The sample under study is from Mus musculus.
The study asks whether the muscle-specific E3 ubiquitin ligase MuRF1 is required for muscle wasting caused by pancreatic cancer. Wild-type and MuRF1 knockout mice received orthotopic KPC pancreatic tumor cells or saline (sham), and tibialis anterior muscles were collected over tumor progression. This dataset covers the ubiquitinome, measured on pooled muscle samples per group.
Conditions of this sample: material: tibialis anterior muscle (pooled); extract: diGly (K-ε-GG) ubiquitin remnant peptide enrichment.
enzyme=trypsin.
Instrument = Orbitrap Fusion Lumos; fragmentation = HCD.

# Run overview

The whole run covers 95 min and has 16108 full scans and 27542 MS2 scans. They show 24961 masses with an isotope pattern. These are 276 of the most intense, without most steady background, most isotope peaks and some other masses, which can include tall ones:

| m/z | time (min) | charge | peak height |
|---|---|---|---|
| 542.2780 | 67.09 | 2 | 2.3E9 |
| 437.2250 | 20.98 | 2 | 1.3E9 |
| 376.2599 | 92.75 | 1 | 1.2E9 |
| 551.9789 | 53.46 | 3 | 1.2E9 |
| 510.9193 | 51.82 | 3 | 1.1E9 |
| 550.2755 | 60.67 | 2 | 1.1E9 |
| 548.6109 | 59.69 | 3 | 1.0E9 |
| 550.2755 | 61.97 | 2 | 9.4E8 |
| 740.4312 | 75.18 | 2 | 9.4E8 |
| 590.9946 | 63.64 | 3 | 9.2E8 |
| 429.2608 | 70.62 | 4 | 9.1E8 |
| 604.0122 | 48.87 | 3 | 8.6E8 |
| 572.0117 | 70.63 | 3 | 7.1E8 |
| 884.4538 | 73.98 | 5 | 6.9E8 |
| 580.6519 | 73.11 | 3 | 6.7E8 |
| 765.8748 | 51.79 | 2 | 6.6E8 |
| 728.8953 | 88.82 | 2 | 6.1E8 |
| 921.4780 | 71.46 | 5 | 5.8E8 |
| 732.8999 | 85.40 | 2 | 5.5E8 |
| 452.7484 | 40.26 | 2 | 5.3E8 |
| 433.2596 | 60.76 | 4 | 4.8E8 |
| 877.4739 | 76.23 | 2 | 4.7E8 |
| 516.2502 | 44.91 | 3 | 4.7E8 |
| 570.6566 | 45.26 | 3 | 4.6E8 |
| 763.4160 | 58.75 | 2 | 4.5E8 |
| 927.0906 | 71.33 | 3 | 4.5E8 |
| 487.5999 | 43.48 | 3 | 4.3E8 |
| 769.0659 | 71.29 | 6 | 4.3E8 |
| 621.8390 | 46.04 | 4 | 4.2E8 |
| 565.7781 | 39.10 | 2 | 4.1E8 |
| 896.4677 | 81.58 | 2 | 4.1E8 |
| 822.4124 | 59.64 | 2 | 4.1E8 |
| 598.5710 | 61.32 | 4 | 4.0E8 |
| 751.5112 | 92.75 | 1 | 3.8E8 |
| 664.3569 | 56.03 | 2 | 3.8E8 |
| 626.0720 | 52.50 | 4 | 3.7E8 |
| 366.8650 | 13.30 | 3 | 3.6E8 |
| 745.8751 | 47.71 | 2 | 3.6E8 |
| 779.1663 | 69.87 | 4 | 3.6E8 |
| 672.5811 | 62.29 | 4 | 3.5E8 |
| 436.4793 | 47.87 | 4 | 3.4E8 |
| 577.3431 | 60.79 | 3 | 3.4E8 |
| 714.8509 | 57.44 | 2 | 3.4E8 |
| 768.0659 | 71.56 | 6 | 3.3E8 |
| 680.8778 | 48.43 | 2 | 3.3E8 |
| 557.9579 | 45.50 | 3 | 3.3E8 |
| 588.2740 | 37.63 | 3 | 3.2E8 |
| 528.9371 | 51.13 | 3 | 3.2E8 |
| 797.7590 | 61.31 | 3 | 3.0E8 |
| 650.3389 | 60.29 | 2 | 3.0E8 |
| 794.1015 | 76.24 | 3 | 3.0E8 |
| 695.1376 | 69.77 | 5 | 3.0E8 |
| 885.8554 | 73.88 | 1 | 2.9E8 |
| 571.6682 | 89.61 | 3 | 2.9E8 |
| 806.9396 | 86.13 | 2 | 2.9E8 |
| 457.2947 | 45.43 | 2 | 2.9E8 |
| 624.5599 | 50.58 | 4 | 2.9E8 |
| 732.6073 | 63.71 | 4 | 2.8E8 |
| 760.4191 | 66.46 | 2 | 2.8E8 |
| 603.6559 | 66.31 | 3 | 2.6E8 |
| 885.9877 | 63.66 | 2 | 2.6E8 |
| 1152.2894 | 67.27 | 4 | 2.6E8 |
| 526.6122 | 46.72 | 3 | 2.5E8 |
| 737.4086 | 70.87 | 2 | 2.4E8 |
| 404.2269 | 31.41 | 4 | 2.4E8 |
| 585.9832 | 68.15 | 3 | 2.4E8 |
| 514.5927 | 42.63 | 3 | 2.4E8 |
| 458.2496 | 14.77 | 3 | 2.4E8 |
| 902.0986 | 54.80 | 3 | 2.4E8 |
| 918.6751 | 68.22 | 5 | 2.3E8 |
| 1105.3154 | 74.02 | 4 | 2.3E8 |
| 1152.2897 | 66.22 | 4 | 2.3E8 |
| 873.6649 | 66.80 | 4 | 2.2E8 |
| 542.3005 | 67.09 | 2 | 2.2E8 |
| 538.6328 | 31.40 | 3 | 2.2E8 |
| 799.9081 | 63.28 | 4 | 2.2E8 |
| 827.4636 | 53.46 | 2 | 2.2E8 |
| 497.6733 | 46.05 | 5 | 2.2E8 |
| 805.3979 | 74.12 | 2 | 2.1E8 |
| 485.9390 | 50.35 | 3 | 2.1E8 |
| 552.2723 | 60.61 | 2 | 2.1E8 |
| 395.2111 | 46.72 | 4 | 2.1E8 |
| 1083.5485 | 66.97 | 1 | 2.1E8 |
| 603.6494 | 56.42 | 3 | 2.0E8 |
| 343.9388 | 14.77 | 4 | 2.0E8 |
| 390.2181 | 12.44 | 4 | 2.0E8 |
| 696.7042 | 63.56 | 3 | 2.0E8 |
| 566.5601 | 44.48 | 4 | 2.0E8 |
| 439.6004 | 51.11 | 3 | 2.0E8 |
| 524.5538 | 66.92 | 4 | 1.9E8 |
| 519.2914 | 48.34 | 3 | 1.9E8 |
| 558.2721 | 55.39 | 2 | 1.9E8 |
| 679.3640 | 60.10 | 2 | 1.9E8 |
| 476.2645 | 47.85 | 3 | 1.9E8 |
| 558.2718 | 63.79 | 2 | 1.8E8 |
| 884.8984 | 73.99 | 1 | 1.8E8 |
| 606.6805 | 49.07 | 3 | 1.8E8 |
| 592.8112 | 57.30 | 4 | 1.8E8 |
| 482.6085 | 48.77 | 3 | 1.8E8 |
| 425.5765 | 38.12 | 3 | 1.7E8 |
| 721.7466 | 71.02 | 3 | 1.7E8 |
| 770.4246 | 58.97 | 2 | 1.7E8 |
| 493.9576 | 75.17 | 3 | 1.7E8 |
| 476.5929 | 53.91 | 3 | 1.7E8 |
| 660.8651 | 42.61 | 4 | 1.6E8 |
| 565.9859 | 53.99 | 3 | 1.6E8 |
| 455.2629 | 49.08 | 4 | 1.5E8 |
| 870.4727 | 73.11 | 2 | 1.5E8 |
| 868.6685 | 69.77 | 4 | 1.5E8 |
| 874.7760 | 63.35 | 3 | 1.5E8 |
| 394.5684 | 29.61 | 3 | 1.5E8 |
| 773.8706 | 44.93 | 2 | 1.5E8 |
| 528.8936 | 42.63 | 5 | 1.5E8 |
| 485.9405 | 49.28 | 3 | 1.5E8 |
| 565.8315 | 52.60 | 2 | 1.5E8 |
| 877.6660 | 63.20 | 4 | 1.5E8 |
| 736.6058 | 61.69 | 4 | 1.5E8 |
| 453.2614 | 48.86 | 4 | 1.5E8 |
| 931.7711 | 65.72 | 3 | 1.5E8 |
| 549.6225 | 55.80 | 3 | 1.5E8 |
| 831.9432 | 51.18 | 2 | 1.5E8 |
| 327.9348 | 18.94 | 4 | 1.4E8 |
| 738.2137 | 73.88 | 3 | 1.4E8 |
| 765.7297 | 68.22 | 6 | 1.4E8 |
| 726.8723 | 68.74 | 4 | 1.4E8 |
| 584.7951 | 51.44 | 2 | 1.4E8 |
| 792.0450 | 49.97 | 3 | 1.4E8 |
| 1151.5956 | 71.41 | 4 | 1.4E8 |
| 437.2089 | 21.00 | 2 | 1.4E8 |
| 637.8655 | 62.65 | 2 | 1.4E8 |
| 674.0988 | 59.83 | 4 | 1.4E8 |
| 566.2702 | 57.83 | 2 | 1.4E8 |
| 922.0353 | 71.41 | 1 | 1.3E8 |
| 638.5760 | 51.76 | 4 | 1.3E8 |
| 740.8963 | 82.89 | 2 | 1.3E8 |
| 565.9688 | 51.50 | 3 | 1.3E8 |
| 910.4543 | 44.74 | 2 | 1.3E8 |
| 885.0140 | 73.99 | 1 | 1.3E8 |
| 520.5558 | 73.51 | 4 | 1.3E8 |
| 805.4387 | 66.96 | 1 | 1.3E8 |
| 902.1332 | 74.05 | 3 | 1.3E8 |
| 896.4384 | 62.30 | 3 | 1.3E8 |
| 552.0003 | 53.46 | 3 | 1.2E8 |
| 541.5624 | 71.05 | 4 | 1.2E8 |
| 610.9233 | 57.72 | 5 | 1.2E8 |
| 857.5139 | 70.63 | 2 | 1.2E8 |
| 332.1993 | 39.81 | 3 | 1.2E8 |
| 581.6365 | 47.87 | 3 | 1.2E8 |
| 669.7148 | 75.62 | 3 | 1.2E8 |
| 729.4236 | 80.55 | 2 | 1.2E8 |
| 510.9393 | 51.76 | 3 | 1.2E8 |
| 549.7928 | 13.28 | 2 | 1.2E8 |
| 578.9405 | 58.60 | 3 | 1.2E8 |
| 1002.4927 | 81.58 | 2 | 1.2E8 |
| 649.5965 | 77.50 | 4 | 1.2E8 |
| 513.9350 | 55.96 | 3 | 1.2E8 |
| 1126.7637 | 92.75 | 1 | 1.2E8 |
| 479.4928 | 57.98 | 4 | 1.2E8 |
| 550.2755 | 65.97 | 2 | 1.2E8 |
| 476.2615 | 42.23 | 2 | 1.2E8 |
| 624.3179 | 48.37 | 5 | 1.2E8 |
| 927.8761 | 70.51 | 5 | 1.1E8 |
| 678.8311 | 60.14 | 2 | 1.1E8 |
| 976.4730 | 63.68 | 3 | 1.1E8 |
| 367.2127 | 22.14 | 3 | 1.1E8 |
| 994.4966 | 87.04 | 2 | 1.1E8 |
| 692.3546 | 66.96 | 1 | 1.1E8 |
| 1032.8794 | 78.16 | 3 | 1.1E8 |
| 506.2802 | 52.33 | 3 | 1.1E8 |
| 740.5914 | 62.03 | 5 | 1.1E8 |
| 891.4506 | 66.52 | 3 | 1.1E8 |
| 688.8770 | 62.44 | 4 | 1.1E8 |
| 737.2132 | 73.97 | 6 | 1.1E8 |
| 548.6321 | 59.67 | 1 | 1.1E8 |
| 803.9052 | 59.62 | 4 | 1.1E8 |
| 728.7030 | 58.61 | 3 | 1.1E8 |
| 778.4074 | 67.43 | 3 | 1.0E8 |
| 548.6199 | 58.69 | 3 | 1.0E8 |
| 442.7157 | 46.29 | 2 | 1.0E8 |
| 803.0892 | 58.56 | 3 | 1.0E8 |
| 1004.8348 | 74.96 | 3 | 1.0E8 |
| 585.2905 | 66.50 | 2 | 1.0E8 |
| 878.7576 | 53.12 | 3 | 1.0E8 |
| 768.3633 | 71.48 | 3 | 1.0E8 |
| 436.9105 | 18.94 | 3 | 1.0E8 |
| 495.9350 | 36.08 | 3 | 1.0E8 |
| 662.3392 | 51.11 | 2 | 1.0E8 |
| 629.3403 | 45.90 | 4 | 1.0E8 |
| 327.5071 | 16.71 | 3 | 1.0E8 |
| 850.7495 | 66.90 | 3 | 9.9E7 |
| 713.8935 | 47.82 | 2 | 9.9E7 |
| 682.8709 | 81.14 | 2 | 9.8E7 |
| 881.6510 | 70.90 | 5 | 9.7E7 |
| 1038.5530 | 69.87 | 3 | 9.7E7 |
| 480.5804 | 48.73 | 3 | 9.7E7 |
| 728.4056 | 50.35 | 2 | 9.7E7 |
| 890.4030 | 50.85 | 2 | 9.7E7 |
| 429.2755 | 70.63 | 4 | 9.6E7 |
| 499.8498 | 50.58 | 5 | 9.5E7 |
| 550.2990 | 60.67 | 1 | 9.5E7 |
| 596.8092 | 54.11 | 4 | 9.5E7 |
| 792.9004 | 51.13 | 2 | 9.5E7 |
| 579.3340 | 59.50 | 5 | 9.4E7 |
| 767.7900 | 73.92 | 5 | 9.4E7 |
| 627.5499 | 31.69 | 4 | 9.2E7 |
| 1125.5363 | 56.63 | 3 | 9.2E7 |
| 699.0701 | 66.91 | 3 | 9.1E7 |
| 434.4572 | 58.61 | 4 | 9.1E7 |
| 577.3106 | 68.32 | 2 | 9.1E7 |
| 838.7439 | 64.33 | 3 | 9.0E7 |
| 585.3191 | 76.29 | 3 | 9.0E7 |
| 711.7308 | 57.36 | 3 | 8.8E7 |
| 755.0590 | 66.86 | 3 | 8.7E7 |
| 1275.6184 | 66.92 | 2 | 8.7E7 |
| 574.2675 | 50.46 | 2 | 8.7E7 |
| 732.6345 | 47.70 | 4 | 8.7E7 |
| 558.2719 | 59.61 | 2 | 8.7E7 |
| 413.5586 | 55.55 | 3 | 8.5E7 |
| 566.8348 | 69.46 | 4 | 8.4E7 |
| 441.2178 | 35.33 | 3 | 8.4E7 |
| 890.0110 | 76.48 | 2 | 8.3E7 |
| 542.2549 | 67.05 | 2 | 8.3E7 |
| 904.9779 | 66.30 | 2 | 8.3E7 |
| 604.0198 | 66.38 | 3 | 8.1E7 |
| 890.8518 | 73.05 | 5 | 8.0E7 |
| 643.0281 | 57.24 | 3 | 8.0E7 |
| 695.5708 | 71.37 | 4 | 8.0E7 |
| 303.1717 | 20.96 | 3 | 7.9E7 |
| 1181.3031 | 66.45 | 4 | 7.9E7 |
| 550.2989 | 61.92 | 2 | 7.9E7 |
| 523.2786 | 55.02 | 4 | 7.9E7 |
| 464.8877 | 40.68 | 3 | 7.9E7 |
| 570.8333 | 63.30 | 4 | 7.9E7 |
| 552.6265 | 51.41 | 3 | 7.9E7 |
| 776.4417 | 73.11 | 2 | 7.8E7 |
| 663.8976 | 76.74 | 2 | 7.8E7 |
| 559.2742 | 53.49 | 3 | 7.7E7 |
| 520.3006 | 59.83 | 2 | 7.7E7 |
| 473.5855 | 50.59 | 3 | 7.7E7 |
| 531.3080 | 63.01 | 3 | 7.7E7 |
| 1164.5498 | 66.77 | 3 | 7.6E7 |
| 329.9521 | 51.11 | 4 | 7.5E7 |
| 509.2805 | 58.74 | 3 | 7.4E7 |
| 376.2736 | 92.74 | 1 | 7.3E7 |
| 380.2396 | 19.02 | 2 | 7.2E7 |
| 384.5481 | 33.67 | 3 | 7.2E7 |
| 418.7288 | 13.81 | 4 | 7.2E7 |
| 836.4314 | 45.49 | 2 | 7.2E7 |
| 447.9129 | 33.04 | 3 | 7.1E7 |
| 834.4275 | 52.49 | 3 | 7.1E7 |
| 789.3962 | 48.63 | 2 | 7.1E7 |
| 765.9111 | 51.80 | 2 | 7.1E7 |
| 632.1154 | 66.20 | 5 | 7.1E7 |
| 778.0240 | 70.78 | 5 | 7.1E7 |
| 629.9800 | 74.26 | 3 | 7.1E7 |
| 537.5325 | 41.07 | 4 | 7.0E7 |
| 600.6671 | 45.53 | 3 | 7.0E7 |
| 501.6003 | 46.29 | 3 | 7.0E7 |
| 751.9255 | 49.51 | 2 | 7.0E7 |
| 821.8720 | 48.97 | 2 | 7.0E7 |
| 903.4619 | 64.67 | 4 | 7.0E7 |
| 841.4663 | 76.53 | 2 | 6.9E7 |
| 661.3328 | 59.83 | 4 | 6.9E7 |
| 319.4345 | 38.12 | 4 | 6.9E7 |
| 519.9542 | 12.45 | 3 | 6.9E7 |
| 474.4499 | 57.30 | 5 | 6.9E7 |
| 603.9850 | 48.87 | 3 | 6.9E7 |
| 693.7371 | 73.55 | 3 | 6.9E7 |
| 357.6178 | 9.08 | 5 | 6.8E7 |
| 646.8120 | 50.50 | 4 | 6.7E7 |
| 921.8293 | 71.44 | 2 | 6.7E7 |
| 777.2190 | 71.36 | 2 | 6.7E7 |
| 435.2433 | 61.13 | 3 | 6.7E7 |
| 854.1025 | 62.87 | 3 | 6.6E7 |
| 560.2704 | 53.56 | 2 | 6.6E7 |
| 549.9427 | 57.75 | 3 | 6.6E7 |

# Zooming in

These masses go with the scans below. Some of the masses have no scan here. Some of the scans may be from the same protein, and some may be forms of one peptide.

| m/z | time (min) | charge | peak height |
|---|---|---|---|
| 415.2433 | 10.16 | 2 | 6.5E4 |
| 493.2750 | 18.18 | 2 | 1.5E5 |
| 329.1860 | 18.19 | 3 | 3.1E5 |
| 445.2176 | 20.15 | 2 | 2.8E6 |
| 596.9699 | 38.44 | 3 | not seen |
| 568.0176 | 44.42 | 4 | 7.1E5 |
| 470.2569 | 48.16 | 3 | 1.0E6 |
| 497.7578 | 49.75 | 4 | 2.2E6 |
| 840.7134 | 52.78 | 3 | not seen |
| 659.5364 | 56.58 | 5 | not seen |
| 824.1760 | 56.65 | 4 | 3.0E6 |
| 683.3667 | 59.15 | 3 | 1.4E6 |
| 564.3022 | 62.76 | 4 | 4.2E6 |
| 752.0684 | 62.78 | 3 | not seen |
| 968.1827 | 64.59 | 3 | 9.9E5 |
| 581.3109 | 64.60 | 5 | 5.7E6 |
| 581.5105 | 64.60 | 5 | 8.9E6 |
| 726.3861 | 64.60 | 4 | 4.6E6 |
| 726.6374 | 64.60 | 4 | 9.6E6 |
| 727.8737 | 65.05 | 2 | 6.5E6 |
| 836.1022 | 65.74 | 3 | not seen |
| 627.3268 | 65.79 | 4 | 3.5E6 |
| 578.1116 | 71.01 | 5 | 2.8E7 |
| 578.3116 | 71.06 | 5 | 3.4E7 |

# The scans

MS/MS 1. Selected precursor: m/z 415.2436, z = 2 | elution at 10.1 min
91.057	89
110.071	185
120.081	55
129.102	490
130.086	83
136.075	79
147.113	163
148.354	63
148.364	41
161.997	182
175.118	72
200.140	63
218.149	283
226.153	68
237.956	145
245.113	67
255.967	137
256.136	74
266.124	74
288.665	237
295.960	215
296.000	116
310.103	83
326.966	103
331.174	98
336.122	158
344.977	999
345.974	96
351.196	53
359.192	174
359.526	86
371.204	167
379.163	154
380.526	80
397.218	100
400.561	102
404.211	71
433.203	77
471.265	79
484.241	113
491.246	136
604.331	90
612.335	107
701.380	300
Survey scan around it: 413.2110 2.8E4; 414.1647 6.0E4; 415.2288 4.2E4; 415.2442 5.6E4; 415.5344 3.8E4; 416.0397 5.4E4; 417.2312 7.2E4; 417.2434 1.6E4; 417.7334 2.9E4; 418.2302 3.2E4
Assigned peaks: 129.102 y1-H2O, 130.086 y1-NH3, 147.113 y1, 200.140 y2-H2O, 218.149 y2, 226.153 b2, 351.196 y7++, 404.211 y4, 484.241 int(PISAD), 491.246 y5, 604.331 y6, 612.335 b6, 701.380 y7
Peptide candidates:
#1 KPISADAK (prob. 99%)
Protein: Four and a half LIM domains protein 1 (Fhl1, P97447)

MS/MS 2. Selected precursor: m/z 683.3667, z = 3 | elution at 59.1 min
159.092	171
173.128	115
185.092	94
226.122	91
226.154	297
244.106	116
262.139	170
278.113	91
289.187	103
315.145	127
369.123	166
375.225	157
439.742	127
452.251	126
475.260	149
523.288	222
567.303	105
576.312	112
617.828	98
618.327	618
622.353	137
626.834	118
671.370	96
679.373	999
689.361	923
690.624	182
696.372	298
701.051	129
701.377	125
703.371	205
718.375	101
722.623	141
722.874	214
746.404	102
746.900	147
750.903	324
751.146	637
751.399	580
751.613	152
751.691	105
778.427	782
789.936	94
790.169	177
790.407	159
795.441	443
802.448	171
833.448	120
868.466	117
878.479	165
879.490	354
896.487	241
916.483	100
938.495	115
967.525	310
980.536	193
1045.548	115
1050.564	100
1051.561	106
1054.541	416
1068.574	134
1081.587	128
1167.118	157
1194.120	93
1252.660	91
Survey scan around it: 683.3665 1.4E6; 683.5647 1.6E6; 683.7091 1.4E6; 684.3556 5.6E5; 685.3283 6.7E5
Assigned peaks: -
Peptide candidates: unidentified

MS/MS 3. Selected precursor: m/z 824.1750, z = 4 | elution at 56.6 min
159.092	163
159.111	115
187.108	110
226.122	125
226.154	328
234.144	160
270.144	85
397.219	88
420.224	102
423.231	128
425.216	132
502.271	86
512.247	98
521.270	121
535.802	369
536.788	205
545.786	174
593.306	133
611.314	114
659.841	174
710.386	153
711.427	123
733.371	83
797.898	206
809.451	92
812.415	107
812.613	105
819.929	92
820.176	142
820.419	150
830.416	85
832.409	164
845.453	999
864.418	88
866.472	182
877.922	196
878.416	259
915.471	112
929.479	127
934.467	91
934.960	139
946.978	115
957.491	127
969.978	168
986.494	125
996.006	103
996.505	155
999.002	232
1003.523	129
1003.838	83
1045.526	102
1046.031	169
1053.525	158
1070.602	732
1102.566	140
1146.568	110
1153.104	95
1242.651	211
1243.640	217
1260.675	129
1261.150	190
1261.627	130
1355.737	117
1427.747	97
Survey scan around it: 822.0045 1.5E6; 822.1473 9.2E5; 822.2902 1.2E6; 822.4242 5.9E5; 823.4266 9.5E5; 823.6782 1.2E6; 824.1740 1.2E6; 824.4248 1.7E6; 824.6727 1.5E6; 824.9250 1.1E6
Assigned peaks: 159.092 imm(W), 159.111 int(SV-CO), 187.108 int(SV), 226.154 int(PK), 234.144 y2, 270.144 b3-H2O, 397.219 b12+++, 420.224 y3, 423.231 y7++, 425.216 b4, 502.271 b10++, 512.247 b5, 521.270 y4, 535.802 y9++, 536.788 b11-H2O++, 545.786 b11++, 611.314 b6, 659.841 b13++, 710.386 b7, 733.371 b14++, 797.898 b15++, 809.451 b8, 819.929 precursor-NH3++++, 820.176 precursor-NH3++++ iso1, 820.419 precursor-NH3++++ iso2, 845.453 y7, 866.472 b9, 877.922 b16++, 878.416 b16++ iso1, 934.467 b17++, 969.978 b18++, 1003.523 b10, 1046.031 b20-H2O++, 1070.602 y9, 1102.566 y19++, 1242.651 y11, 1355.737 y12
Peptide candidates:
#1 TSVHSVVVGHSVEFEC(cam)LALGDPKPQVTWSK (prob. 99%)
Protein: Basement membrane-specific heparan sulfate proteoglycan core protein (Hspg2, E9PZ16)

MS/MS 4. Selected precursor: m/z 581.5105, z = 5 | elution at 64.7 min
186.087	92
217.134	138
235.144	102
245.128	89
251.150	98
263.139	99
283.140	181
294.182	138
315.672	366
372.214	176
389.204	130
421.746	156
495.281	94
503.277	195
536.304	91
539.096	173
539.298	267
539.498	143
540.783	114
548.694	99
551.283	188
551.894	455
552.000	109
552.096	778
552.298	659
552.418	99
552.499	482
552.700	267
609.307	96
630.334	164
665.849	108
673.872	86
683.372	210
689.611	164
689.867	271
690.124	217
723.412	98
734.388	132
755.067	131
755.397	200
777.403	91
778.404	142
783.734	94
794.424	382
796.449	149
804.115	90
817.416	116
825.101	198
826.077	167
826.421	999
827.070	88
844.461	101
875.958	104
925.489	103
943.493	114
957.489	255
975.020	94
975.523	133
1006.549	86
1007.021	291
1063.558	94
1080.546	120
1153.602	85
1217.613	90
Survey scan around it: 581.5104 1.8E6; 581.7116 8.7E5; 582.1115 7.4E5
Assigned peaks: 217.134 a2, 245.128 b2, 283.140 int(PGQ), 294.182 y2, 389.204 b7++, 495.281 b9++, 536.304 y4, 540.783 y8++, 551.283 y13+++, 551.894 y23^5, 552.096 y23^5 iso1, 552.298 y23^5 iso2, 552.499 y23^5 iso3, 609.307 y9++, 630.334 int(PGQPIH), 665.849 y10++, 683.372 y5, 723.412 int(PIHIVY), 734.388 y11++, 755.067 y18+++, 755.397 y18+++ iso1, 777.403 b7, 778.404 b14-NH3++, 794.424 y13-CH4SO++, 796.449 y6, 817.416 y13-H2O++, 825.101 y20+++, 826.421 y13++, 875.958 y14++, 925.489 y7-H2O, 943.493 y7, 957.489 y15++, 975.020 y16-CH4SO++, 975.523 y16-CH4SO++ iso1, 1007.021 y16++, 1063.558 y17++, 1080.546 y8, 1217.613 y9
Peptide candidates:
#1 FPGQPIHIVYVPSHLHHM(ox)LFELFK via the M+1 peak (prob. 99%)
Protein: [Pyruvate dehydrogenase (acetyl-transferring)] kinase isozyme 4, mitochondrial (Pdk4, O70571)

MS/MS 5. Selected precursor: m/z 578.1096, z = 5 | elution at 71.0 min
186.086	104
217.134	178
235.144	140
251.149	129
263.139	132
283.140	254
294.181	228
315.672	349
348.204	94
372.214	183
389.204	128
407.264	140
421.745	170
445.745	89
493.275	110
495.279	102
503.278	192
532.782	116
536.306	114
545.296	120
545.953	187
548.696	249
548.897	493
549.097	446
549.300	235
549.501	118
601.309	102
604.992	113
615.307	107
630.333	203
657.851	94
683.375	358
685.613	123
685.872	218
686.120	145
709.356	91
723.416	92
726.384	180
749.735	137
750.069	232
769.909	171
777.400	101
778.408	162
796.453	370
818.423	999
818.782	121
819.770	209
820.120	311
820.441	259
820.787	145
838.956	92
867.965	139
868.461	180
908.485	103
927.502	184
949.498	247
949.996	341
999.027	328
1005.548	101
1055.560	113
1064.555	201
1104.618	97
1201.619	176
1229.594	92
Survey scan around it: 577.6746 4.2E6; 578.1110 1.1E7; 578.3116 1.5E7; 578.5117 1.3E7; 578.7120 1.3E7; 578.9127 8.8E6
Assigned peaks: 186.086 int(GQ), 217.134 a2, 235.144 int(VY-CO), 251.149 int(IH), 263.139 int(VY), 283.140 int(PGQ), 294.181 y2, 348.204 int(PIH), 389.204 b7++, 407.264 y3, 445.745 b8++, 493.275 int(PGQPI), 495.279 b9++, 532.782 y8++, 536.306 y4, 545.953 y13+++, 548.696 y23^5, 548.897 y23^5 iso1, 549.097 y23^5 iso2, 549.300 y23^5 iso3, 601.309 y9++, 630.333 int(PGQPIH), 657.851 y10++, 683.375 y5, 709.356 int(PSHLHH), 723.416 int(PIHIVY), 726.384 y11++, 749.735 y18+++, 750.069 y18+++ iso1, 769.909 y12++, 777.400 b7, 778.408 b14-NH3++, 796.453 y6, 818.423 y13++, 819.770 y20+++, 867.965 y14++, 868.461 y14++ iso1, 927.502 y7, 949.498 y15++, 949.996 y15++ iso1, 999.027 y16++, 1055.560 y17++, 1064.555 y8, 1201.619 y9
Peptide candidates:
#1 FPGQPIHIVYVPSHLHHMLFELFK (prob. 99%)
Protein: [Pyruvate dehydrogenase (acetyl-transferring)] kinase isozyme 4, mitochondrial (Pdk4, O70571)

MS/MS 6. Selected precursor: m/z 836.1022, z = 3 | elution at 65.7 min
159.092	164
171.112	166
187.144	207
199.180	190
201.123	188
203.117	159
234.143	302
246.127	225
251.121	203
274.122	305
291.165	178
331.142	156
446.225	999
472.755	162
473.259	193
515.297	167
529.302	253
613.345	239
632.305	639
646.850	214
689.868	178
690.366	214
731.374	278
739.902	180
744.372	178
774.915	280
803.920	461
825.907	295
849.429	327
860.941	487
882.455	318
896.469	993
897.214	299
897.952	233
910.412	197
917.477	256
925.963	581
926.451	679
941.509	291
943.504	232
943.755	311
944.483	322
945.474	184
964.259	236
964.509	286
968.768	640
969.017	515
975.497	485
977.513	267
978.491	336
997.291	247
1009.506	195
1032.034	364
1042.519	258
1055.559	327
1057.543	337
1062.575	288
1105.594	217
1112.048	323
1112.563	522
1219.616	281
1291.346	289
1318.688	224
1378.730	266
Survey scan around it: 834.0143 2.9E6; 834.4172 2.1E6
Assigned peaks: 159.092 imm(W), 171.112 b2, 234.143 y2, 446.225 y4, 632.305 y5, 731.374 y6, 744.372 y13++, 825.907 y14++, 882.455 y15++, 925.963 y16++, 941.509 y8, 975.497 y17++, 1032.034 y18++, 1055.559 y9, 1112.048 y19++
Peptide candidates:
#1 GIIC(cam)LVSIYGTHHNPIVWPDSK (prob. 99%)
Protein: Cytochrome P450, family 4, subfamily f, polypeptide 39 (Cyp4f39, Q8BGU0)

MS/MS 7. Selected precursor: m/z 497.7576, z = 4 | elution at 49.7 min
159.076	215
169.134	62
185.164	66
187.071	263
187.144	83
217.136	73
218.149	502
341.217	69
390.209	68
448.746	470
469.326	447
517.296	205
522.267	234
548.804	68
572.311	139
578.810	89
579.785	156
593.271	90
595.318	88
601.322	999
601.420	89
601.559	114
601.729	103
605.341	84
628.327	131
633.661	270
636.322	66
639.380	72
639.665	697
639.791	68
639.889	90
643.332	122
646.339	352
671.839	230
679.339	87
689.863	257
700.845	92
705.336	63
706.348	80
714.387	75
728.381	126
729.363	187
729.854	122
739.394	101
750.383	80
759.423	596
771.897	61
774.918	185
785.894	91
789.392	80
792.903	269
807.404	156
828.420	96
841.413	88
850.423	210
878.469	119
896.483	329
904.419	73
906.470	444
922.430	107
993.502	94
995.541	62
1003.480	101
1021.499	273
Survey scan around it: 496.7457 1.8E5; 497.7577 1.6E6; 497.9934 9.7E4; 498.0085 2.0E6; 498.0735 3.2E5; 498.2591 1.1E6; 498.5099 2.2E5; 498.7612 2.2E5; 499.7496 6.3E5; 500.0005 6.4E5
Assigned peaks: 159.076 a2, 187.071 b2, 218.149 y2, 448.746 y8++, 517.296 y5, 548.804 y10++, 572.311 y15+++, 601.322 y16+++, 605.341 y11++, 628.327 y6-H2O, 639.665 y17+++, 646.339 y6, 671.839 b12++, 759.423 y7, 878.469 y8-H2O, 896.483 y8, 995.541 y9
Peptide candidates:
#1 ADSGRYELTVHLEGLEAK (prob. 99%)
Protein: Myosin-binding protein H (Mybph, P70402)

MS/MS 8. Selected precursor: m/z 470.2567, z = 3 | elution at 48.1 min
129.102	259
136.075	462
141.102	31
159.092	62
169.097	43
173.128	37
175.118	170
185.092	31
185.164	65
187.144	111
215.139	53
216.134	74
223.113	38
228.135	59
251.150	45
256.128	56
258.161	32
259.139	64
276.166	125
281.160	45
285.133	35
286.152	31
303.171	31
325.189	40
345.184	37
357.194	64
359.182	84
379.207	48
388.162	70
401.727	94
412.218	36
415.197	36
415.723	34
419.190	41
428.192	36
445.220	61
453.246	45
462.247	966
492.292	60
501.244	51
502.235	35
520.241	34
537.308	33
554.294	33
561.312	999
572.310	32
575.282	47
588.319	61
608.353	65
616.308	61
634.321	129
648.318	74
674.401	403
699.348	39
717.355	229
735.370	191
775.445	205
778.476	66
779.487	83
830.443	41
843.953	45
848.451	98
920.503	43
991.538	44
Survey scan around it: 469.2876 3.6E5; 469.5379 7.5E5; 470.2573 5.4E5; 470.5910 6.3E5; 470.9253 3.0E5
Assigned peaks: 136.075 imm(Y), 141.102 int(PA-CO), 159.092 imm(W), 169.097 int(PA), 175.118 y1, 185.092 int(SP), 187.144 int(TL-CO), 215.139 int(TL), 216.134 b2, 223.113 y3-NH3++, 256.128 int(SPA), 258.161 y2-H2O, 259.139 y2-NH3, 276.166 y2, 281.160 y4++, 286.152 int(VW), 303.171 b3, 359.182 b7-H2O++, 415.723 b8-H2O++, 419.190 int(SPAY), 445.220 y3-NH3, 453.246 b5-H2O, 462.247 y3, 561.312 y4, 588.319 y10-H2O++, 616.308 b6-H2O, 634.321 b6, 674.401 y5, 717.355 b7-H2O, 735.370 b7, 775.445 y6, 830.443 b8-H2O, 848.451 b8, 920.503 y7-H2O, 991.538 y8-H2O
Peptide candidates:
#1 SKSPAYTLVWTR (prob. 99%)
Protein: Basement membrane-specific heparan sulfate proteoglycan core protein (Hspg2, E9PZ16)

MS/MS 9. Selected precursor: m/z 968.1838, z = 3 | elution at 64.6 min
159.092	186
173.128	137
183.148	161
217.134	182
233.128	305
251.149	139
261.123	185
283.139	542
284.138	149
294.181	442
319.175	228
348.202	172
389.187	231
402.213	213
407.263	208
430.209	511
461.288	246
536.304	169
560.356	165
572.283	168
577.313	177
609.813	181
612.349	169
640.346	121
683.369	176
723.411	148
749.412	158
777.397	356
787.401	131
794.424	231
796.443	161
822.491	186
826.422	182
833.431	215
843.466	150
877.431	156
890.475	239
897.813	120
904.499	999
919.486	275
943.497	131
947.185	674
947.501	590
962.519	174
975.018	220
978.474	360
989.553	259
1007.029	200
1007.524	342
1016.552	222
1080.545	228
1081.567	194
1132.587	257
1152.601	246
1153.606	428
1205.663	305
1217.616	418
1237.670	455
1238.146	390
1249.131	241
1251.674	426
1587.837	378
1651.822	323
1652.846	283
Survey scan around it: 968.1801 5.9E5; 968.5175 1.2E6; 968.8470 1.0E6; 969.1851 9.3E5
Against scan 5, this peptide measures about 16.02 Da heavier. The peaks in common include scan 5's b7, y2, y3, y4 and y5. Moved by the same mass, divided by the ion's charge: that scan's y9 to 1217.616, y13++ to 826.422, y16++ to 1007.029.
Assigned peaks: 217.134 a2, 283.139 int(PGQ), 284.138 b3-H2O, 294.181 y2, 348.202 int(PIH), 402.213 a4, 407.263 y3, 430.209 b4, 461.288 int(PIHI), 536.304 y4, 560.356 int(PIHIV), 612.349 a6, 640.346 b6, 683.369 y5, 723.411 int(PIHIVY), 749.412 a7, 777.397 b7, 794.424 y13-CH4SO++, 826.422 y13++, 843.466 b15++, 890.475 b8, 943.497 y7, 962.519 precursor-NH3+++, 975.018 y16-CH4SO++, 989.553 b9, 1007.029 y16++, 1007.524 y16++ iso1, 1016.552 y8-CH4SO, 1080.545 y8, 1152.601 b10, 1153.606 y9-CH4SO, 1217.616 y9, 1251.674 b11, 1587.837 y13-CH4SO, 1651.822 y13
Peptide candidates:
#1 FPGQPIHIVYVPSHLHHM(ox)LFELFK (prob. 99%)
Protein: [Pyruvate dehydrogenase (acetyl-transferring)] kinase isozyme 4, mitochondrial (Pdk4, O70571)

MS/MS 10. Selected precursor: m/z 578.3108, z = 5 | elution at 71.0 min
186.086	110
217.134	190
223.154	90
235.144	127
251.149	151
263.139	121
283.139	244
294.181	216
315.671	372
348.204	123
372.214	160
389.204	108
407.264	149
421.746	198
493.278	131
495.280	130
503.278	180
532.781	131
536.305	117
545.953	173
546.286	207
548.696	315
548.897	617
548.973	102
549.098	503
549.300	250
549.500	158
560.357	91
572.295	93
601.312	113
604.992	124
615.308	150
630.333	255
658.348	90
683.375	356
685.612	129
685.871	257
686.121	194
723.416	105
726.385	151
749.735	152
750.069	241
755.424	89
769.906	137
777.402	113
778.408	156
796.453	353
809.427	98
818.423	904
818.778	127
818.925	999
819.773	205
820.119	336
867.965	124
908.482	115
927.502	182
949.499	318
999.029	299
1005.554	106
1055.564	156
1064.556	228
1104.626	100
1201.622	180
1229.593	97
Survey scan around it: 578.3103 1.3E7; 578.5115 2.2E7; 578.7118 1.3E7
Assigned peaks: 186.086 int(GQ), 217.134 a2, 223.154 int(IH-CO), 235.144 int(VY-CO), 251.149 int(IH), 263.139 int(VY), 283.139 int(PGQ), 294.181 y2, 348.204 int(PIH), 389.204 b7++, 407.264 y3, 493.278 int(PGQPI), 495.280 b9++, 532.781 y8++, 536.305 y4, 545.953 y13+++, 546.286 y13+++ iso1, 548.696 y23^5, 548.897 y23^5 iso1, 549.098 y23^5 iso2, 549.300 y23^5 iso3, 560.357 int(PIHIV), 572.295 int(PSHLH), 601.312 y9++, 630.333 int(PGQPIH), 683.375 y5, 723.416 int(PIHIVY), 726.385 y11++, 749.735 y18+++, 750.069 y18+++ iso1, 769.906 y12++, 777.402 b7, 778.408 b14-NH3++, 796.453 y6, 809.427 y13-H2O++, 818.423 y13++, 818.925 y13++ iso1, 819.773 y20+++, 867.965 y14++, 927.502 y7, 949.499 y15++, 999.029 y16++, 1055.564 y17++, 1064.556 y8, 1201.622 y9
Peptide candidates:
#1 FPGQPIHIVYVPSHLHHMLFELFK via the M+1 peak (prob. 99%)
Protein: [Pyruvate dehydrogenase (acetyl-transferring)] kinase isozyme 4, mitochondrial (Pdk4, O70571)

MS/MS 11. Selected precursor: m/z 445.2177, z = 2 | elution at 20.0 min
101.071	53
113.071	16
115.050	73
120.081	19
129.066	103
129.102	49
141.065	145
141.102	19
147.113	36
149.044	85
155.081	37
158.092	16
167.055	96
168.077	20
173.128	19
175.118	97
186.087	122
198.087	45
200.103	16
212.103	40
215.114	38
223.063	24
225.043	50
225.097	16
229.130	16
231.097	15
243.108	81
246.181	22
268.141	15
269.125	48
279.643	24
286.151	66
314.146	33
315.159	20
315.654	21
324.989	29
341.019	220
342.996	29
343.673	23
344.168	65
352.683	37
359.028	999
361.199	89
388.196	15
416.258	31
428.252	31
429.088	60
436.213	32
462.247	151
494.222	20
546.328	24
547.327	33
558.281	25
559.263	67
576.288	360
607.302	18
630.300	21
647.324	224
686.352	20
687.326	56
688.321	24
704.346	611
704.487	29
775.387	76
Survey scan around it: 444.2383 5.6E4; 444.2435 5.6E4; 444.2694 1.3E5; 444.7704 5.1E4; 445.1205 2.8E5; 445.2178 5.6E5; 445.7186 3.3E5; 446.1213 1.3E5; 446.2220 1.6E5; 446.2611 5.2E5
Assigned peaks: 101.071 int(GA-CO), 115.050 b2, 129.066 int(GA), 158.092 a3, 168.077 b3-H2O, 175.118 y1, 186.087 b3, 200.103 int(AGA), 215.114 a4, 225.097 b4-H2O, 243.108 b4, 279.643 y4-H2O++, 286.151 a5, 314.146 b5, 315.159 y5-H2O++, 315.654 y5-NH3++, 343.673 y6-H2O++, 344.168 y2-NH3, 361.199 y2, 388.196 y7++, 436.213 precursor-H2O++, 462.247 y3, 558.281 y4-H2O, 559.263 y4-NH3, 576.288 y4, 630.300 y5-NH3, 647.324 y5, 687.326 y6-NH3, 704.346 y6, 775.387 y7
Peptide candidates:
#1 GGAGANTWR (prob. 99%)
Protein: Cytochrome c oxidase subunit 6A2, mitochondrial (Cox6a2, P43023)

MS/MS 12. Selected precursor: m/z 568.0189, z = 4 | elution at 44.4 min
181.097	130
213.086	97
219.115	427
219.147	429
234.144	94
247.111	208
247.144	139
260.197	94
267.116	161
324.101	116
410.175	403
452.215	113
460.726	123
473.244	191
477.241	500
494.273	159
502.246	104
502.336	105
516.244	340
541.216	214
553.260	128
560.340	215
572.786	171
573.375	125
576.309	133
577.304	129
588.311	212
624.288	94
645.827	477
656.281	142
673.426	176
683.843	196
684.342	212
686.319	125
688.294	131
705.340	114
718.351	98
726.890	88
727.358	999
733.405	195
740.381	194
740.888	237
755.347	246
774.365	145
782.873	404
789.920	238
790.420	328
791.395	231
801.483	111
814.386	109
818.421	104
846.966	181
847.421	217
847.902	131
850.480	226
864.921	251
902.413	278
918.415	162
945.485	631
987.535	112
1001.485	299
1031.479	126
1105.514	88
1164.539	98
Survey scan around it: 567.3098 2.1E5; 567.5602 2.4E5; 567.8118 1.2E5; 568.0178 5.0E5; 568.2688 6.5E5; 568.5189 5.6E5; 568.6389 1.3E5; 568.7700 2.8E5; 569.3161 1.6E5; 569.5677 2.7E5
Assigned peaks: 219.147 a2, 247.144 b2, 260.197 y2, 473.244 y7++, 502.336 y3, 553.260 y8++, 573.375 y4, 733.405 y5, 774.365 b6, 814.386 int(PDC(cam)AK(gg)K), 902.413 b7, 945.485 y7, 1001.485 b8, 1105.514 y8, 1164.539 b9
Peptide candidates:
#1 FVFHNEQVYC(cam)PDC(cam)AK(gg)KL (prob. 90%)
#2 FVFHNEQVYC(cam)PDC(cam)AKK(gg)L (prob. 10%)
The fragments leave the site open.
Protein: Four and a half LIM domains protein 1 (Fhl1, P97447)
Probable second peptide in the scan: NWHHGLSAQILNVKS (3+, m/z 568.64): 234.144 y2, 560.340 y5, 673.426 y6, 801.483 y7, 1031.479 b9

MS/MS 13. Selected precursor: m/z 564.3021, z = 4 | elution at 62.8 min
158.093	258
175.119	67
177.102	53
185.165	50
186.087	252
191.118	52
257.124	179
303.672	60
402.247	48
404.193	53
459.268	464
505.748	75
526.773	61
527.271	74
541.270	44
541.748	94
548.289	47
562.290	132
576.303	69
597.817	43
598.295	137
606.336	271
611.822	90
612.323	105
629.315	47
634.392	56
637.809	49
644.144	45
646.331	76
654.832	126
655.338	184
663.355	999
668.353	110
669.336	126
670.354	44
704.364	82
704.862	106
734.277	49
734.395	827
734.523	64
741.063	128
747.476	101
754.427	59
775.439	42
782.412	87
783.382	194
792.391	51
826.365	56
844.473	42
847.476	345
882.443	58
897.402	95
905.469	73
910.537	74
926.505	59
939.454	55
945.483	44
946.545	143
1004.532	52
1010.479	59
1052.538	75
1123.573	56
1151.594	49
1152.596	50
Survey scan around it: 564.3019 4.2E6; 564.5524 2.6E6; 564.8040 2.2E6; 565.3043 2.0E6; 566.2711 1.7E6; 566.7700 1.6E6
Assigned peaks: 158.093 a2, 175.119 y1, 186.087 b2, 257.124 b3, 303.672 y5++, 402.247 y3, 404.193 b4, 459.268 y4, 541.748 b10++, 606.336 y5, 646.331 y6-NH3, 654.832 b12++, 655.338 b12++ iso1, 663.355 y6, 704.364 b13++, 704.862 b13++ iso1, 734.395 y7, 844.473 y16++, 847.476 y8, 946.545 y9
Peptide candidates:
#1 NAAFYSPHGHILVLAGFGNLR (prob. 99%)
Protein: Eukaryotic translation initiation factor 2A (Eif2a, Q8BJW6)

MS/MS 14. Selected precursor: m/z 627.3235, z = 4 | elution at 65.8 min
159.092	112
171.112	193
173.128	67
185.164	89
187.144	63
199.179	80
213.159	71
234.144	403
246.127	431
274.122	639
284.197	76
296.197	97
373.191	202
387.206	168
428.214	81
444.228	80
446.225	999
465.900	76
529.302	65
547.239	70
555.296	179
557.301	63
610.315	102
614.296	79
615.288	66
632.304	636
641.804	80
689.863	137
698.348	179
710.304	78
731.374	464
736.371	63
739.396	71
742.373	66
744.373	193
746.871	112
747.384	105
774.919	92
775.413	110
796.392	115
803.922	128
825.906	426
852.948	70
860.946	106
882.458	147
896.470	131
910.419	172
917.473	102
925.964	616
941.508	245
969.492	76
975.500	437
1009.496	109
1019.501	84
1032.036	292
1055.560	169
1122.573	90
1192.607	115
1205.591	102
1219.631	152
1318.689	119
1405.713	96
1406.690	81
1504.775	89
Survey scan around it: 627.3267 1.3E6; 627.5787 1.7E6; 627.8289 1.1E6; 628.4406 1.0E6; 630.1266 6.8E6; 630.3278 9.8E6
Same neutral mass as scan 6, at another charge and at about the same time. Shared peaks include that scan's y6, y8, y9, y13++, y14++, y16++, y17++ and y18++.
Assigned peaks: 159.092 imm(W), 171.112 b2, 185.164 int(LV-CO), 213.159 int(LV), 234.144 y2, 246.127 int(IC(cam)-CO), 274.122 int(IC(cam)), 284.197 b3, 373.191 int(C(cam)LV), 387.206 int(IIC(cam)), 428.214 y4-H2O, 444.228 b4, 446.225 y4, 614.296 y5-H2O, 632.304 y5, 731.374 y6, 744.373 y13++, 825.906 y14++, 925.964 y16++, 941.508 y8, 975.500 y17++, 1032.036 y18++, 1055.560 y9, 1192.607 y10
Peptide candidates:
#1 GIIC(cam)LVSIYGTHHNPIVWPDSK (prob. 90%)
Protein: Cytochrome P450, family 4, subfamily f, polypeptide 39 (Cyp4f39, Q8BGU0)

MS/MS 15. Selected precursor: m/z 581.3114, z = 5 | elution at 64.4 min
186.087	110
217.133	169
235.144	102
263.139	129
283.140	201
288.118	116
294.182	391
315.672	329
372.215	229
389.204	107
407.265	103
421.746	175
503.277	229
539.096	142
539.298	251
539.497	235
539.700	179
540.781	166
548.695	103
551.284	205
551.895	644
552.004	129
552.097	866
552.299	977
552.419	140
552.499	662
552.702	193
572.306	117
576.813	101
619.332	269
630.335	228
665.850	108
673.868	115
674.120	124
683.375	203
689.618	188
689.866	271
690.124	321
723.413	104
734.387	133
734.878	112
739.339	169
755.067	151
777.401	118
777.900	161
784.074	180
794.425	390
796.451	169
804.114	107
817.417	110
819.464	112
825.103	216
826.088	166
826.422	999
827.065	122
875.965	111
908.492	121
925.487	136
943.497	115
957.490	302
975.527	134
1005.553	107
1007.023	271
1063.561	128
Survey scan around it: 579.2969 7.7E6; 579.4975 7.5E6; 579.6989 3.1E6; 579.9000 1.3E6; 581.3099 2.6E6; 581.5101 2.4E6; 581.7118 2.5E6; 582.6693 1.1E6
Same neutral mass as scan 9, in a different charge state and at about the same time. Recurring here: that scan's b7, y2, y3, y5, y7, y13++ and y16++.
Assigned peaks: 217.133 a2, 283.140 int(PGQ), 294.182 y2, 389.204 b7++, 407.265 y3, 540.781 y8++, 551.284 y13+++, 551.895 y23^5, 552.097 y23^5 iso1, 552.299 y23^5 iso2, 552.499 y23^5 iso3, 576.813 b10++, 630.335 int(PGQPIH), 665.850 y10++, 683.375 y5, 723.413 int(PIHIVY), 734.387 y11++, 755.067 y18+++, 777.401 b7, 777.900 y12++, 794.425 y13-CH4SO++, 796.451 y6, 817.417 y13-H2O++, 825.103 y20+++, 826.422 y13++, 875.965 y14++, 925.487 y7-H2O, 943.497 y7, 957.490 y15++, 1007.023 y16++, 1063.561 y17++
Peptide candidates:
#1 FPGQPIHIVYVPSHLHHM(ox)LFELFK (prob. 99%)
Protein: [Pyruvate dehydrogenase (acetyl-transferring)] kinase isozyme 4, mitochondrial (Pdk4, O70571)

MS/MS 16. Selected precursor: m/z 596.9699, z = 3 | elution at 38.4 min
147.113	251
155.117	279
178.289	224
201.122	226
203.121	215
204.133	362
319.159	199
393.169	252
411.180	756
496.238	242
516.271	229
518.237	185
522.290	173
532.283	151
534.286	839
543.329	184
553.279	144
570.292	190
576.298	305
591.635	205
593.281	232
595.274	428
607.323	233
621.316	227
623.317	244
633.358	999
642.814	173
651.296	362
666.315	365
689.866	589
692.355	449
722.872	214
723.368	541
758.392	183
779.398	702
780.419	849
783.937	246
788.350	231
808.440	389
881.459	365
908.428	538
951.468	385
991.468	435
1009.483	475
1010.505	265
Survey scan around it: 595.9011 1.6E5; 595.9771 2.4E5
Assigned peaks: 147.113 y1, 204.133 y2, 319.159 y3, 393.169 b3-H2O, 411.180 b3, 496.238 b9-H2O++, 516.271 y5-H2O, 534.286 y5, 621.316 b5, 633.358 y6, 689.866 y13++, 692.355 b6, 758.392 y14++, 779.398 b7, 780.419 y7, 881.459 y8, 908.428 b8, 991.468 b9-H2O, 1009.483 b9, 1010.505 y9
Peptide candidates:
#1 C(cam)LHPLASETFVSKDGK (prob. 99%)
Protein: Four and a half LIM domains protein 1 (Fhl1, P97447)

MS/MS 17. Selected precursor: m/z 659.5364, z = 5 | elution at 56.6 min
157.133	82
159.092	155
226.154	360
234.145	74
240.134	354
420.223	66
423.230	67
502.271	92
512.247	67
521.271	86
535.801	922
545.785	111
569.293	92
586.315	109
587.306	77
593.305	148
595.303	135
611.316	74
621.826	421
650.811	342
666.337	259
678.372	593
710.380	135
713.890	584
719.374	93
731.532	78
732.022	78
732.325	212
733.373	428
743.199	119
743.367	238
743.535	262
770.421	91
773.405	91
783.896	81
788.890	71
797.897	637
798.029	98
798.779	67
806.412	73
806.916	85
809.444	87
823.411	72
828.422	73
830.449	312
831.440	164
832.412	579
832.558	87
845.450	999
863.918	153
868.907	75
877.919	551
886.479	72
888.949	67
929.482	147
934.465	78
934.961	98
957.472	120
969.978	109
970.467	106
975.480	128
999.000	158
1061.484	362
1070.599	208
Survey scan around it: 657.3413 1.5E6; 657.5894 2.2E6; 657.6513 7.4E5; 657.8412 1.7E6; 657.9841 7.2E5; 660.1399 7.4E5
The same neutral mass as scan 3, at another charge and at about the same time. Shared peaks include scan 3's b18++, y2, y3, y4, y7, y7++, y9 and y9++.
Assigned peaks: 159.092 imm(W), 226.154 int(PK), 234.145 y2, 420.223 y3, 423.230 y7++, 502.271 b10++, 512.247 b5, 521.271 y4, 535.801 y9++, 545.785 b11++, 586.315 b12-H2O++, 611.316 b6, 621.826 y11++, 678.372 y12++, 710.380 b7, 713.890 y13++, 733.373 b14++, 770.421 y14++, 788.890 b15-H2O++, 797.897 b15++, 809.444 b8, 828.422 y7-NH3, 845.450 y7, 868.907 b16-H2O++, 877.919 b16++, 934.465 b17++, 934.961 b17++ iso1, 969.978 b18++, 1070.599 y9
Peptide candidates:
#1 TSVHSVVVGHSVEFEC(cam)LALGDPKPQVTWSK (prob. 99%)
Protein: Basement membrane-specific heparan sulfate proteoglycan core protein (Hspg2, E9PZ16)

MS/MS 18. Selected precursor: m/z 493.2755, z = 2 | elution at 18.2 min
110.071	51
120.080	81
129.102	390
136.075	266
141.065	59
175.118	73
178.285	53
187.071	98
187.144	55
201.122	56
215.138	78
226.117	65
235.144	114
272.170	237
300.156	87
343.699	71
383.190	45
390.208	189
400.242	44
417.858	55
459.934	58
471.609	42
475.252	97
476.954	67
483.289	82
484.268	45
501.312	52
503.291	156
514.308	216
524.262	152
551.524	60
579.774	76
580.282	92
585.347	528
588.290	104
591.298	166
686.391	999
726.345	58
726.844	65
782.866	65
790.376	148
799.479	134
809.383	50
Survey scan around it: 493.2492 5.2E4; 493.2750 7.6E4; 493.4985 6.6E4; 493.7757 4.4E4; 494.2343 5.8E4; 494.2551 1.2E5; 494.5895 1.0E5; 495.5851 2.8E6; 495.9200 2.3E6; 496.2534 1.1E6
Assigned peaks: 175.118 y1, 187.071 b2, 187.144 int(IT-CO), 215.138 int(IT), 272.170 y2, 300.156 b3, 343.699 y5++, 383.190 b4-H2O, 400.242 y6++, 484.268 precursor-H2O++, 514.308 y3, 585.347 y4, 686.391 y5, 799.479 y6
Peptide candidates:
#1 ADITAK(gg)PR (prob. 99%)
Protein: Myosin-binding protein H (Mybph, P70402)

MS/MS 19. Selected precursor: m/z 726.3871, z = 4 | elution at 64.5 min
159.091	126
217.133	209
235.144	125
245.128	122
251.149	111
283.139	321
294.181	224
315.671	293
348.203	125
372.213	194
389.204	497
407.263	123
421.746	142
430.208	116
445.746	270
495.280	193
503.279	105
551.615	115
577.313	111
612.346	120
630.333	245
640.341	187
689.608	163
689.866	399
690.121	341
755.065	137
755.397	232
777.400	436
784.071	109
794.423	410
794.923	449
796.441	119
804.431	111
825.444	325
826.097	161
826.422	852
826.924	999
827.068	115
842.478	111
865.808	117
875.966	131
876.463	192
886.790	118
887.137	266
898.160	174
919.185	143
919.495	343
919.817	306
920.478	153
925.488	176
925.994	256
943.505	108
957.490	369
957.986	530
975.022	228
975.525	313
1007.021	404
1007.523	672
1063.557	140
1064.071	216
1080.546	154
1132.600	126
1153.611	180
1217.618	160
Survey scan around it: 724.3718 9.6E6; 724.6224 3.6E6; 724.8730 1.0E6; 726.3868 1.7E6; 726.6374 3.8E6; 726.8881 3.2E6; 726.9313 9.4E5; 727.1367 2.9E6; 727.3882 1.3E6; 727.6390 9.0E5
Same neutral mass as scan 15, in a different charge state and at about the same time. Shared peaks include that scan's y3, y7, y13++, y14++, y15++, y16++, y17++ and y18+++.
Assigned peaks: 217.133 a2, 245.128 b2, 283.139 int(PGQ), 294.181 y2, 348.203 int(PIH), 389.204 b7++, 407.263 y3, 430.208 b4, 445.746 b8++, 495.280 b9++, 612.346 a6, 630.333 int(PGQPIH), 640.341 b6, 755.065 y18+++, 755.397 y18+++ iso1, 777.400 b7, 794.423 y13-CH4SO++, 794.923 y13-CH4SO++ iso1, 826.422 y13++, 826.924 y13++ iso1, 875.966 y14++, 876.463 y14++ iso1, 886.790 y22+++, 925.488 y7-H2O, 943.505 y7, 957.490 y15++, 957.986 y15++ iso1, 975.022 y16-CH4SO++, 975.525 y16-CH4SO++ iso1, 1007.021 y16++, 1007.523 y16++ iso1, 1063.557 y17++, 1080.546 y8, 1153.611 y9-CH4SO, 1217.618 y9
Peptide candidates:
#1 FPGQPIHIVYVPSHLHHM(ox)LFELFK (prob. 99%)
Protein: [Pyruvate dehydrogenase (acetyl-transferring)] kinase isozyme 4, mitochondrial (Pdk4, O70571)

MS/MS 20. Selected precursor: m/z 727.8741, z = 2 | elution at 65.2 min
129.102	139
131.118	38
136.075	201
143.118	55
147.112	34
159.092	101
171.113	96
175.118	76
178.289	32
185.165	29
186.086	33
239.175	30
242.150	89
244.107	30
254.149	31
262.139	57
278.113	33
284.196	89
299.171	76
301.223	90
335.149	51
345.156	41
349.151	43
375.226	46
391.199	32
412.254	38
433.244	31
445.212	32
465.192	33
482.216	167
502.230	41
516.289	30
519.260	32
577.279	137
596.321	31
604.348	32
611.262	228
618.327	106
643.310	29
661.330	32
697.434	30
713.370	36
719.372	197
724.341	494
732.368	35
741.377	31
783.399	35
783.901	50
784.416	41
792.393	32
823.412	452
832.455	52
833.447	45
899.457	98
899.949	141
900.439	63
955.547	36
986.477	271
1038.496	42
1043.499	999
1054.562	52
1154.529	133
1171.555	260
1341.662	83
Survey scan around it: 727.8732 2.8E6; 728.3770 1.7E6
Assigned peaks: 136.075 imm(Y), 143.118 a2, 171.113 b2, 175.118 y1, 186.086 int(QG), 242.150 int(LQ), 284.196 b3, 299.171 int(GLQ), 335.149 y2, 349.151 int(QGY), 412.254 b4, 433.244 int(GYVL), 465.192 y3-NH3, 482.216 y3, 577.279 y9-H2O++, 611.262 y4, 724.341 y5, 823.412 y6, 986.477 y7, 1043.499 y8, 1154.529 y9-NH3, 1171.555 y9, 1341.662 y11
Peptide candidates:
#1 LGLQGYVLEFC(cam)R (prob. 99%)
Protein: Myosin-binding protein H (Mybph, P70402)

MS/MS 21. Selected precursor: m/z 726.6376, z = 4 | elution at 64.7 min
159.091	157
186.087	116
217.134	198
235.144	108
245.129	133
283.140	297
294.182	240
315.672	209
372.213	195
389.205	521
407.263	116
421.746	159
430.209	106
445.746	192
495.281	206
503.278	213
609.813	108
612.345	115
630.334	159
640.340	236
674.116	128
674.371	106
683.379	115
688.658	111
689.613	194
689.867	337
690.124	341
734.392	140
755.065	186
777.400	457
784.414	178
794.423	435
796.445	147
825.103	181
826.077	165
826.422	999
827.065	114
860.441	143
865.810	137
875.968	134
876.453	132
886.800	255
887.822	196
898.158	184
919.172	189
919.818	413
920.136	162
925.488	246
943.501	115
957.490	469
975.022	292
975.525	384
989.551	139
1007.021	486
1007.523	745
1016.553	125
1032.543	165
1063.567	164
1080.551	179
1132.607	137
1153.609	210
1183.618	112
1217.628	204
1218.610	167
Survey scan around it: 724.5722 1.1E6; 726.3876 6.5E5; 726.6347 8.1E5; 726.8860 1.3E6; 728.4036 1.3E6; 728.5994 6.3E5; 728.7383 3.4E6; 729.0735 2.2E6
Assigned peaks: 186.087 int(GQ), 217.134 a2, 245.129 b2, 283.140 int(PGQ), 294.182 y2, 389.205 b7++, 407.263 y3, 430.209 b4, 445.746 b8++, 495.281 b9++, 612.345 a6, 630.334 int(PGQPIH), 640.340 b6, 683.379 y5, 689.613 y23++++, 689.867 y23++++ iso1, 690.124 y23++++ iso2, 734.392 y11++, 755.065 y18+++, 777.400 b7, 794.423 y13-CH4SO++, 796.445 y6, 825.103 y20+++, 826.422 y13++, 875.968 y14++, 886.800 y22+++, 919.172 y23+++, 925.488 y7-H2O, 943.501 y7, 957.490 y15++, 975.022 y16-CH4SO++, 975.525 y16-CH4SO++ iso1, 989.551 b9, 1007.021 y16++, 1007.523 y16++ iso1, 1016.553 y8-CH4SO, 1063.567 y17++, 1080.551 y8, 1153.609 y9-CH4SO, 1217.628 y9
Peptide candidates:
#1 FPGQPIHIVYVPSHLHHM(ox)LFELFK via the M+1 peak (prob. 99%)
Protein: [Pyruvate dehydrogenase (acetyl-transferring)] kinase isozyme 4, mitochondrial (Pdk4, O70571)

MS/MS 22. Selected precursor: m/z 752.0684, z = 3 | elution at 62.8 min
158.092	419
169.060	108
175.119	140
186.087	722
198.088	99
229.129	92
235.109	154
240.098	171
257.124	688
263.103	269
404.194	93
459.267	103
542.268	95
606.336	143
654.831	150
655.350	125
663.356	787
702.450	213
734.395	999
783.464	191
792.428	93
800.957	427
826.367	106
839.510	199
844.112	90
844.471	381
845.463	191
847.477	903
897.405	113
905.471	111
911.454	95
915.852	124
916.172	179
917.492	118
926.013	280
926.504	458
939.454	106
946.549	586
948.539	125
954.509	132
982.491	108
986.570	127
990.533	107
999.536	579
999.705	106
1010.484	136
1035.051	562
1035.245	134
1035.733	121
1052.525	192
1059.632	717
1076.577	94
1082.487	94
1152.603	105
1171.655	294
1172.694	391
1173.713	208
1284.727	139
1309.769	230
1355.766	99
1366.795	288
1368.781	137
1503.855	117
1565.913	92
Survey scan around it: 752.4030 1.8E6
The same neutral mass as scan 13, in a different charge state and at about the same time. The peaks in common include scan 13's y1, y4, y5, y6, y7, y8, y9 and y16++.
Assigned peaks: 158.092 a2, 169.060 b2-NH3, 175.119 y1, 186.087 b2, 229.129 a3, 240.098 b3-NH3, 257.124 b3, 404.194 b4, 459.267 y4, 606.336 y5, 654.831 b12++, 663.356 y6, 734.395 y7, 800.957 y15++, 844.471 y16++, 847.477 y8, 917.492 y17-NH3++, 926.013 y17++, 946.549 y9, 990.533 y18-H2O++, 999.536 y18++, 1035.051 y19++, 1059.632 y10, 1082.487 b10, 1309.769 y12, 1366.795 y13, 1503.855 y14
Peptide candidates:
#1 NAAFYSPHGHILVLAGFGNLR (prob. 99%)
Protein: Eukaryotic translation initiation factor 2A (Eif2a, Q8BJW6)

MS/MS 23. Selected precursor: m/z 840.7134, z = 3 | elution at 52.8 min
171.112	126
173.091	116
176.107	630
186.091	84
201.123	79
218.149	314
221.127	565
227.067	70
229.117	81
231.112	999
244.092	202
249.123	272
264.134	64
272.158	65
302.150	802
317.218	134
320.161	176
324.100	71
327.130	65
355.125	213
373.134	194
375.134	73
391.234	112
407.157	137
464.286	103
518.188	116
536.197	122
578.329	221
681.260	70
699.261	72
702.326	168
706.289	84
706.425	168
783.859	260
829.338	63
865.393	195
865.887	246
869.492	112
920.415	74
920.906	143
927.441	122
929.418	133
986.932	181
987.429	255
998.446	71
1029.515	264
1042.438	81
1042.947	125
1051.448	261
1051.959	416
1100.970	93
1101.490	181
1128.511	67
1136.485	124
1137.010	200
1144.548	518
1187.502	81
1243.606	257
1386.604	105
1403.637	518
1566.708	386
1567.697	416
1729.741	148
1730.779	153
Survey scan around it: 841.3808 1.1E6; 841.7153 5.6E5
Assigned peaks: 171.112 int(AV), 173.091 int(TA), 201.123 y2-NH3, 218.149 y2, 221.127 a2, 229.117 int(VE), 231.112 b2-H2O, 244.092 int(DQ), 249.123 b2, 272.158 int(TAV), 302.150 b3-H2O, 317.218 y3, 320.161 b3, 324.100 int(YC(cam)), 355.125 int(EDQ-H2O), 373.134 int(EDQ), 375.134 int(C(cam)VD), 407.157 int(DQY), 464.286 y4, 536.197 int(EDQY), 578.329 y5, 702.326 y11++, 706.425 y6, 783.859 y12++, 865.393 y13++, 865.887 y13++ iso1, 869.492 y7, 920.415 y14-H2O++, 920.906 y14-NH3++, 929.418 y14++, 986.932 y15++, 987.429 y15++ iso1, 1029.515 y8, 1042.438 y16-H2O++, 1042.947 y16-NH3++, 1051.448 y16++, 1100.970 y17++, 1136.485 y18++, 1144.548 y9, 1187.502 b19++, 1243.606 y10, 1386.604 y11-NH3, 1403.637 y11, 1566.708 y12, 1729.741 y13
Peptide candidates:
#1 FTAVEDQYYC(cam)VDC(cam)YKNFVAK (prob. 99%)
Protein: Four and a half LIM domains protein 1 (Fhl1, P97447)

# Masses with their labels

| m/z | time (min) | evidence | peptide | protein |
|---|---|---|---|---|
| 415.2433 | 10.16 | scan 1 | KPISADAK | Fhl1 |
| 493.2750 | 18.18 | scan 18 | ADITAK(gg)PR | Mybph |
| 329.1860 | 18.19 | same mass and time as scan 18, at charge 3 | ADITAK(gg)PR | Mybph |
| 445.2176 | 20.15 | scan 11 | GGAGANTWR | Cox6a2 |
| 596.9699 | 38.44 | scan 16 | C(cam)LHPLASETFVSKDGK | Fhl1 |
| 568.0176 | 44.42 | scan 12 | FVFHNEQVYC(cam)PDC(cam)AK(gg)KL (site uncertain) | Fhl1 |
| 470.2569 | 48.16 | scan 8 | SKSPAYTLVWTR | Hspg2 |
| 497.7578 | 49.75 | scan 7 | ADSGRYELTVHLEGLEAK | Mybph |
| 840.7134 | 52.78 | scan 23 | FTAVEDQYYC(cam)VDC(cam)YKNFVAK | Fhl1 |
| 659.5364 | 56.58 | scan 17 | TSVHSVVVGHSVEFEC(cam)LALGDPKPQVTWSK | Hspg2 |
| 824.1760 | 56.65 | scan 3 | TSVHSVVVGHSVEFEC(cam)LALGDPKPQVTWSK | Hspg2 |
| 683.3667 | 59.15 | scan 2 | no label | - |
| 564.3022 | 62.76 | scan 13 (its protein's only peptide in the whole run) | NAAFYSPHGHILVLAGFGNLR | Eif2a (rests on one peptide) |
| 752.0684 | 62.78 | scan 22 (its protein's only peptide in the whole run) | NAAFYSPHGHILVLAGFGNLR | Eif2a (rests on one peptide) |
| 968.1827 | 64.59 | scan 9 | FPGQPIHIVYVPSHLHHM(ox)LFELFK | Pdk4 |
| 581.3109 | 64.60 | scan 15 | FPGQPIHIVYVPSHLHHM(ox)LFELFK | Pdk4 |
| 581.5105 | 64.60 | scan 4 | FPGQPIHIVYVPSHLHHM(ox)LFELFK via the M+1 peak | Pdk4 |
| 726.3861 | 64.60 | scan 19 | FPGQPIHIVYVPSHLHHM(ox)LFELFK | Pdk4 |
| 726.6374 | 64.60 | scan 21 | FPGQPIHIVYVPSHLHHM(ox)LFELFK via the M+1 peak | Pdk4 |
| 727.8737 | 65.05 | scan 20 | LGLQGYVLEFC(cam)R | Mybph |
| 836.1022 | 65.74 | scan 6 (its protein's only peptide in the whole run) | GIIC(cam)LVSIYGTHHNPIVWPDSK | Cyp4f39 (rests on one peptide) |
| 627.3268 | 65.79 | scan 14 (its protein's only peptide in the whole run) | GIIC(cam)LVSIYGTHHNPIVWPDSK | Cyp4f39 (rests on one peptide) |
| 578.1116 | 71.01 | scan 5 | FPGQPIHIVYVPSHLHHMLFELFK | Pdk4 |
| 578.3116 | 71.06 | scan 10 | FPGQPIHIVYVPSHLHHMLFELFK via the M+1 peak | Pdk4 |

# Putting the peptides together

- Scans 1, 12, 16 and 23: 4 peptides of Four and a half LIM domains protein 1 (Fhl1, P97447). These scans cover residues 45-52, 71-86, 200-219 and 264-280 of its 280 residues.
- Scans 3, 8 and 17: 2 peptides of Basement membrane-specific heparan sulfate proteoglycan core protein (Hspg2, E9PZ16). These scans cover residues 1796-1807 and 3491-3520 of its 4383 residues.
- Scans 7, 18 and 20: 3 peptides of Myosin-binding protein H (Mybph, P70402). These scans cover residues 106-117, 245-262 and 370-377 of its 483 residues.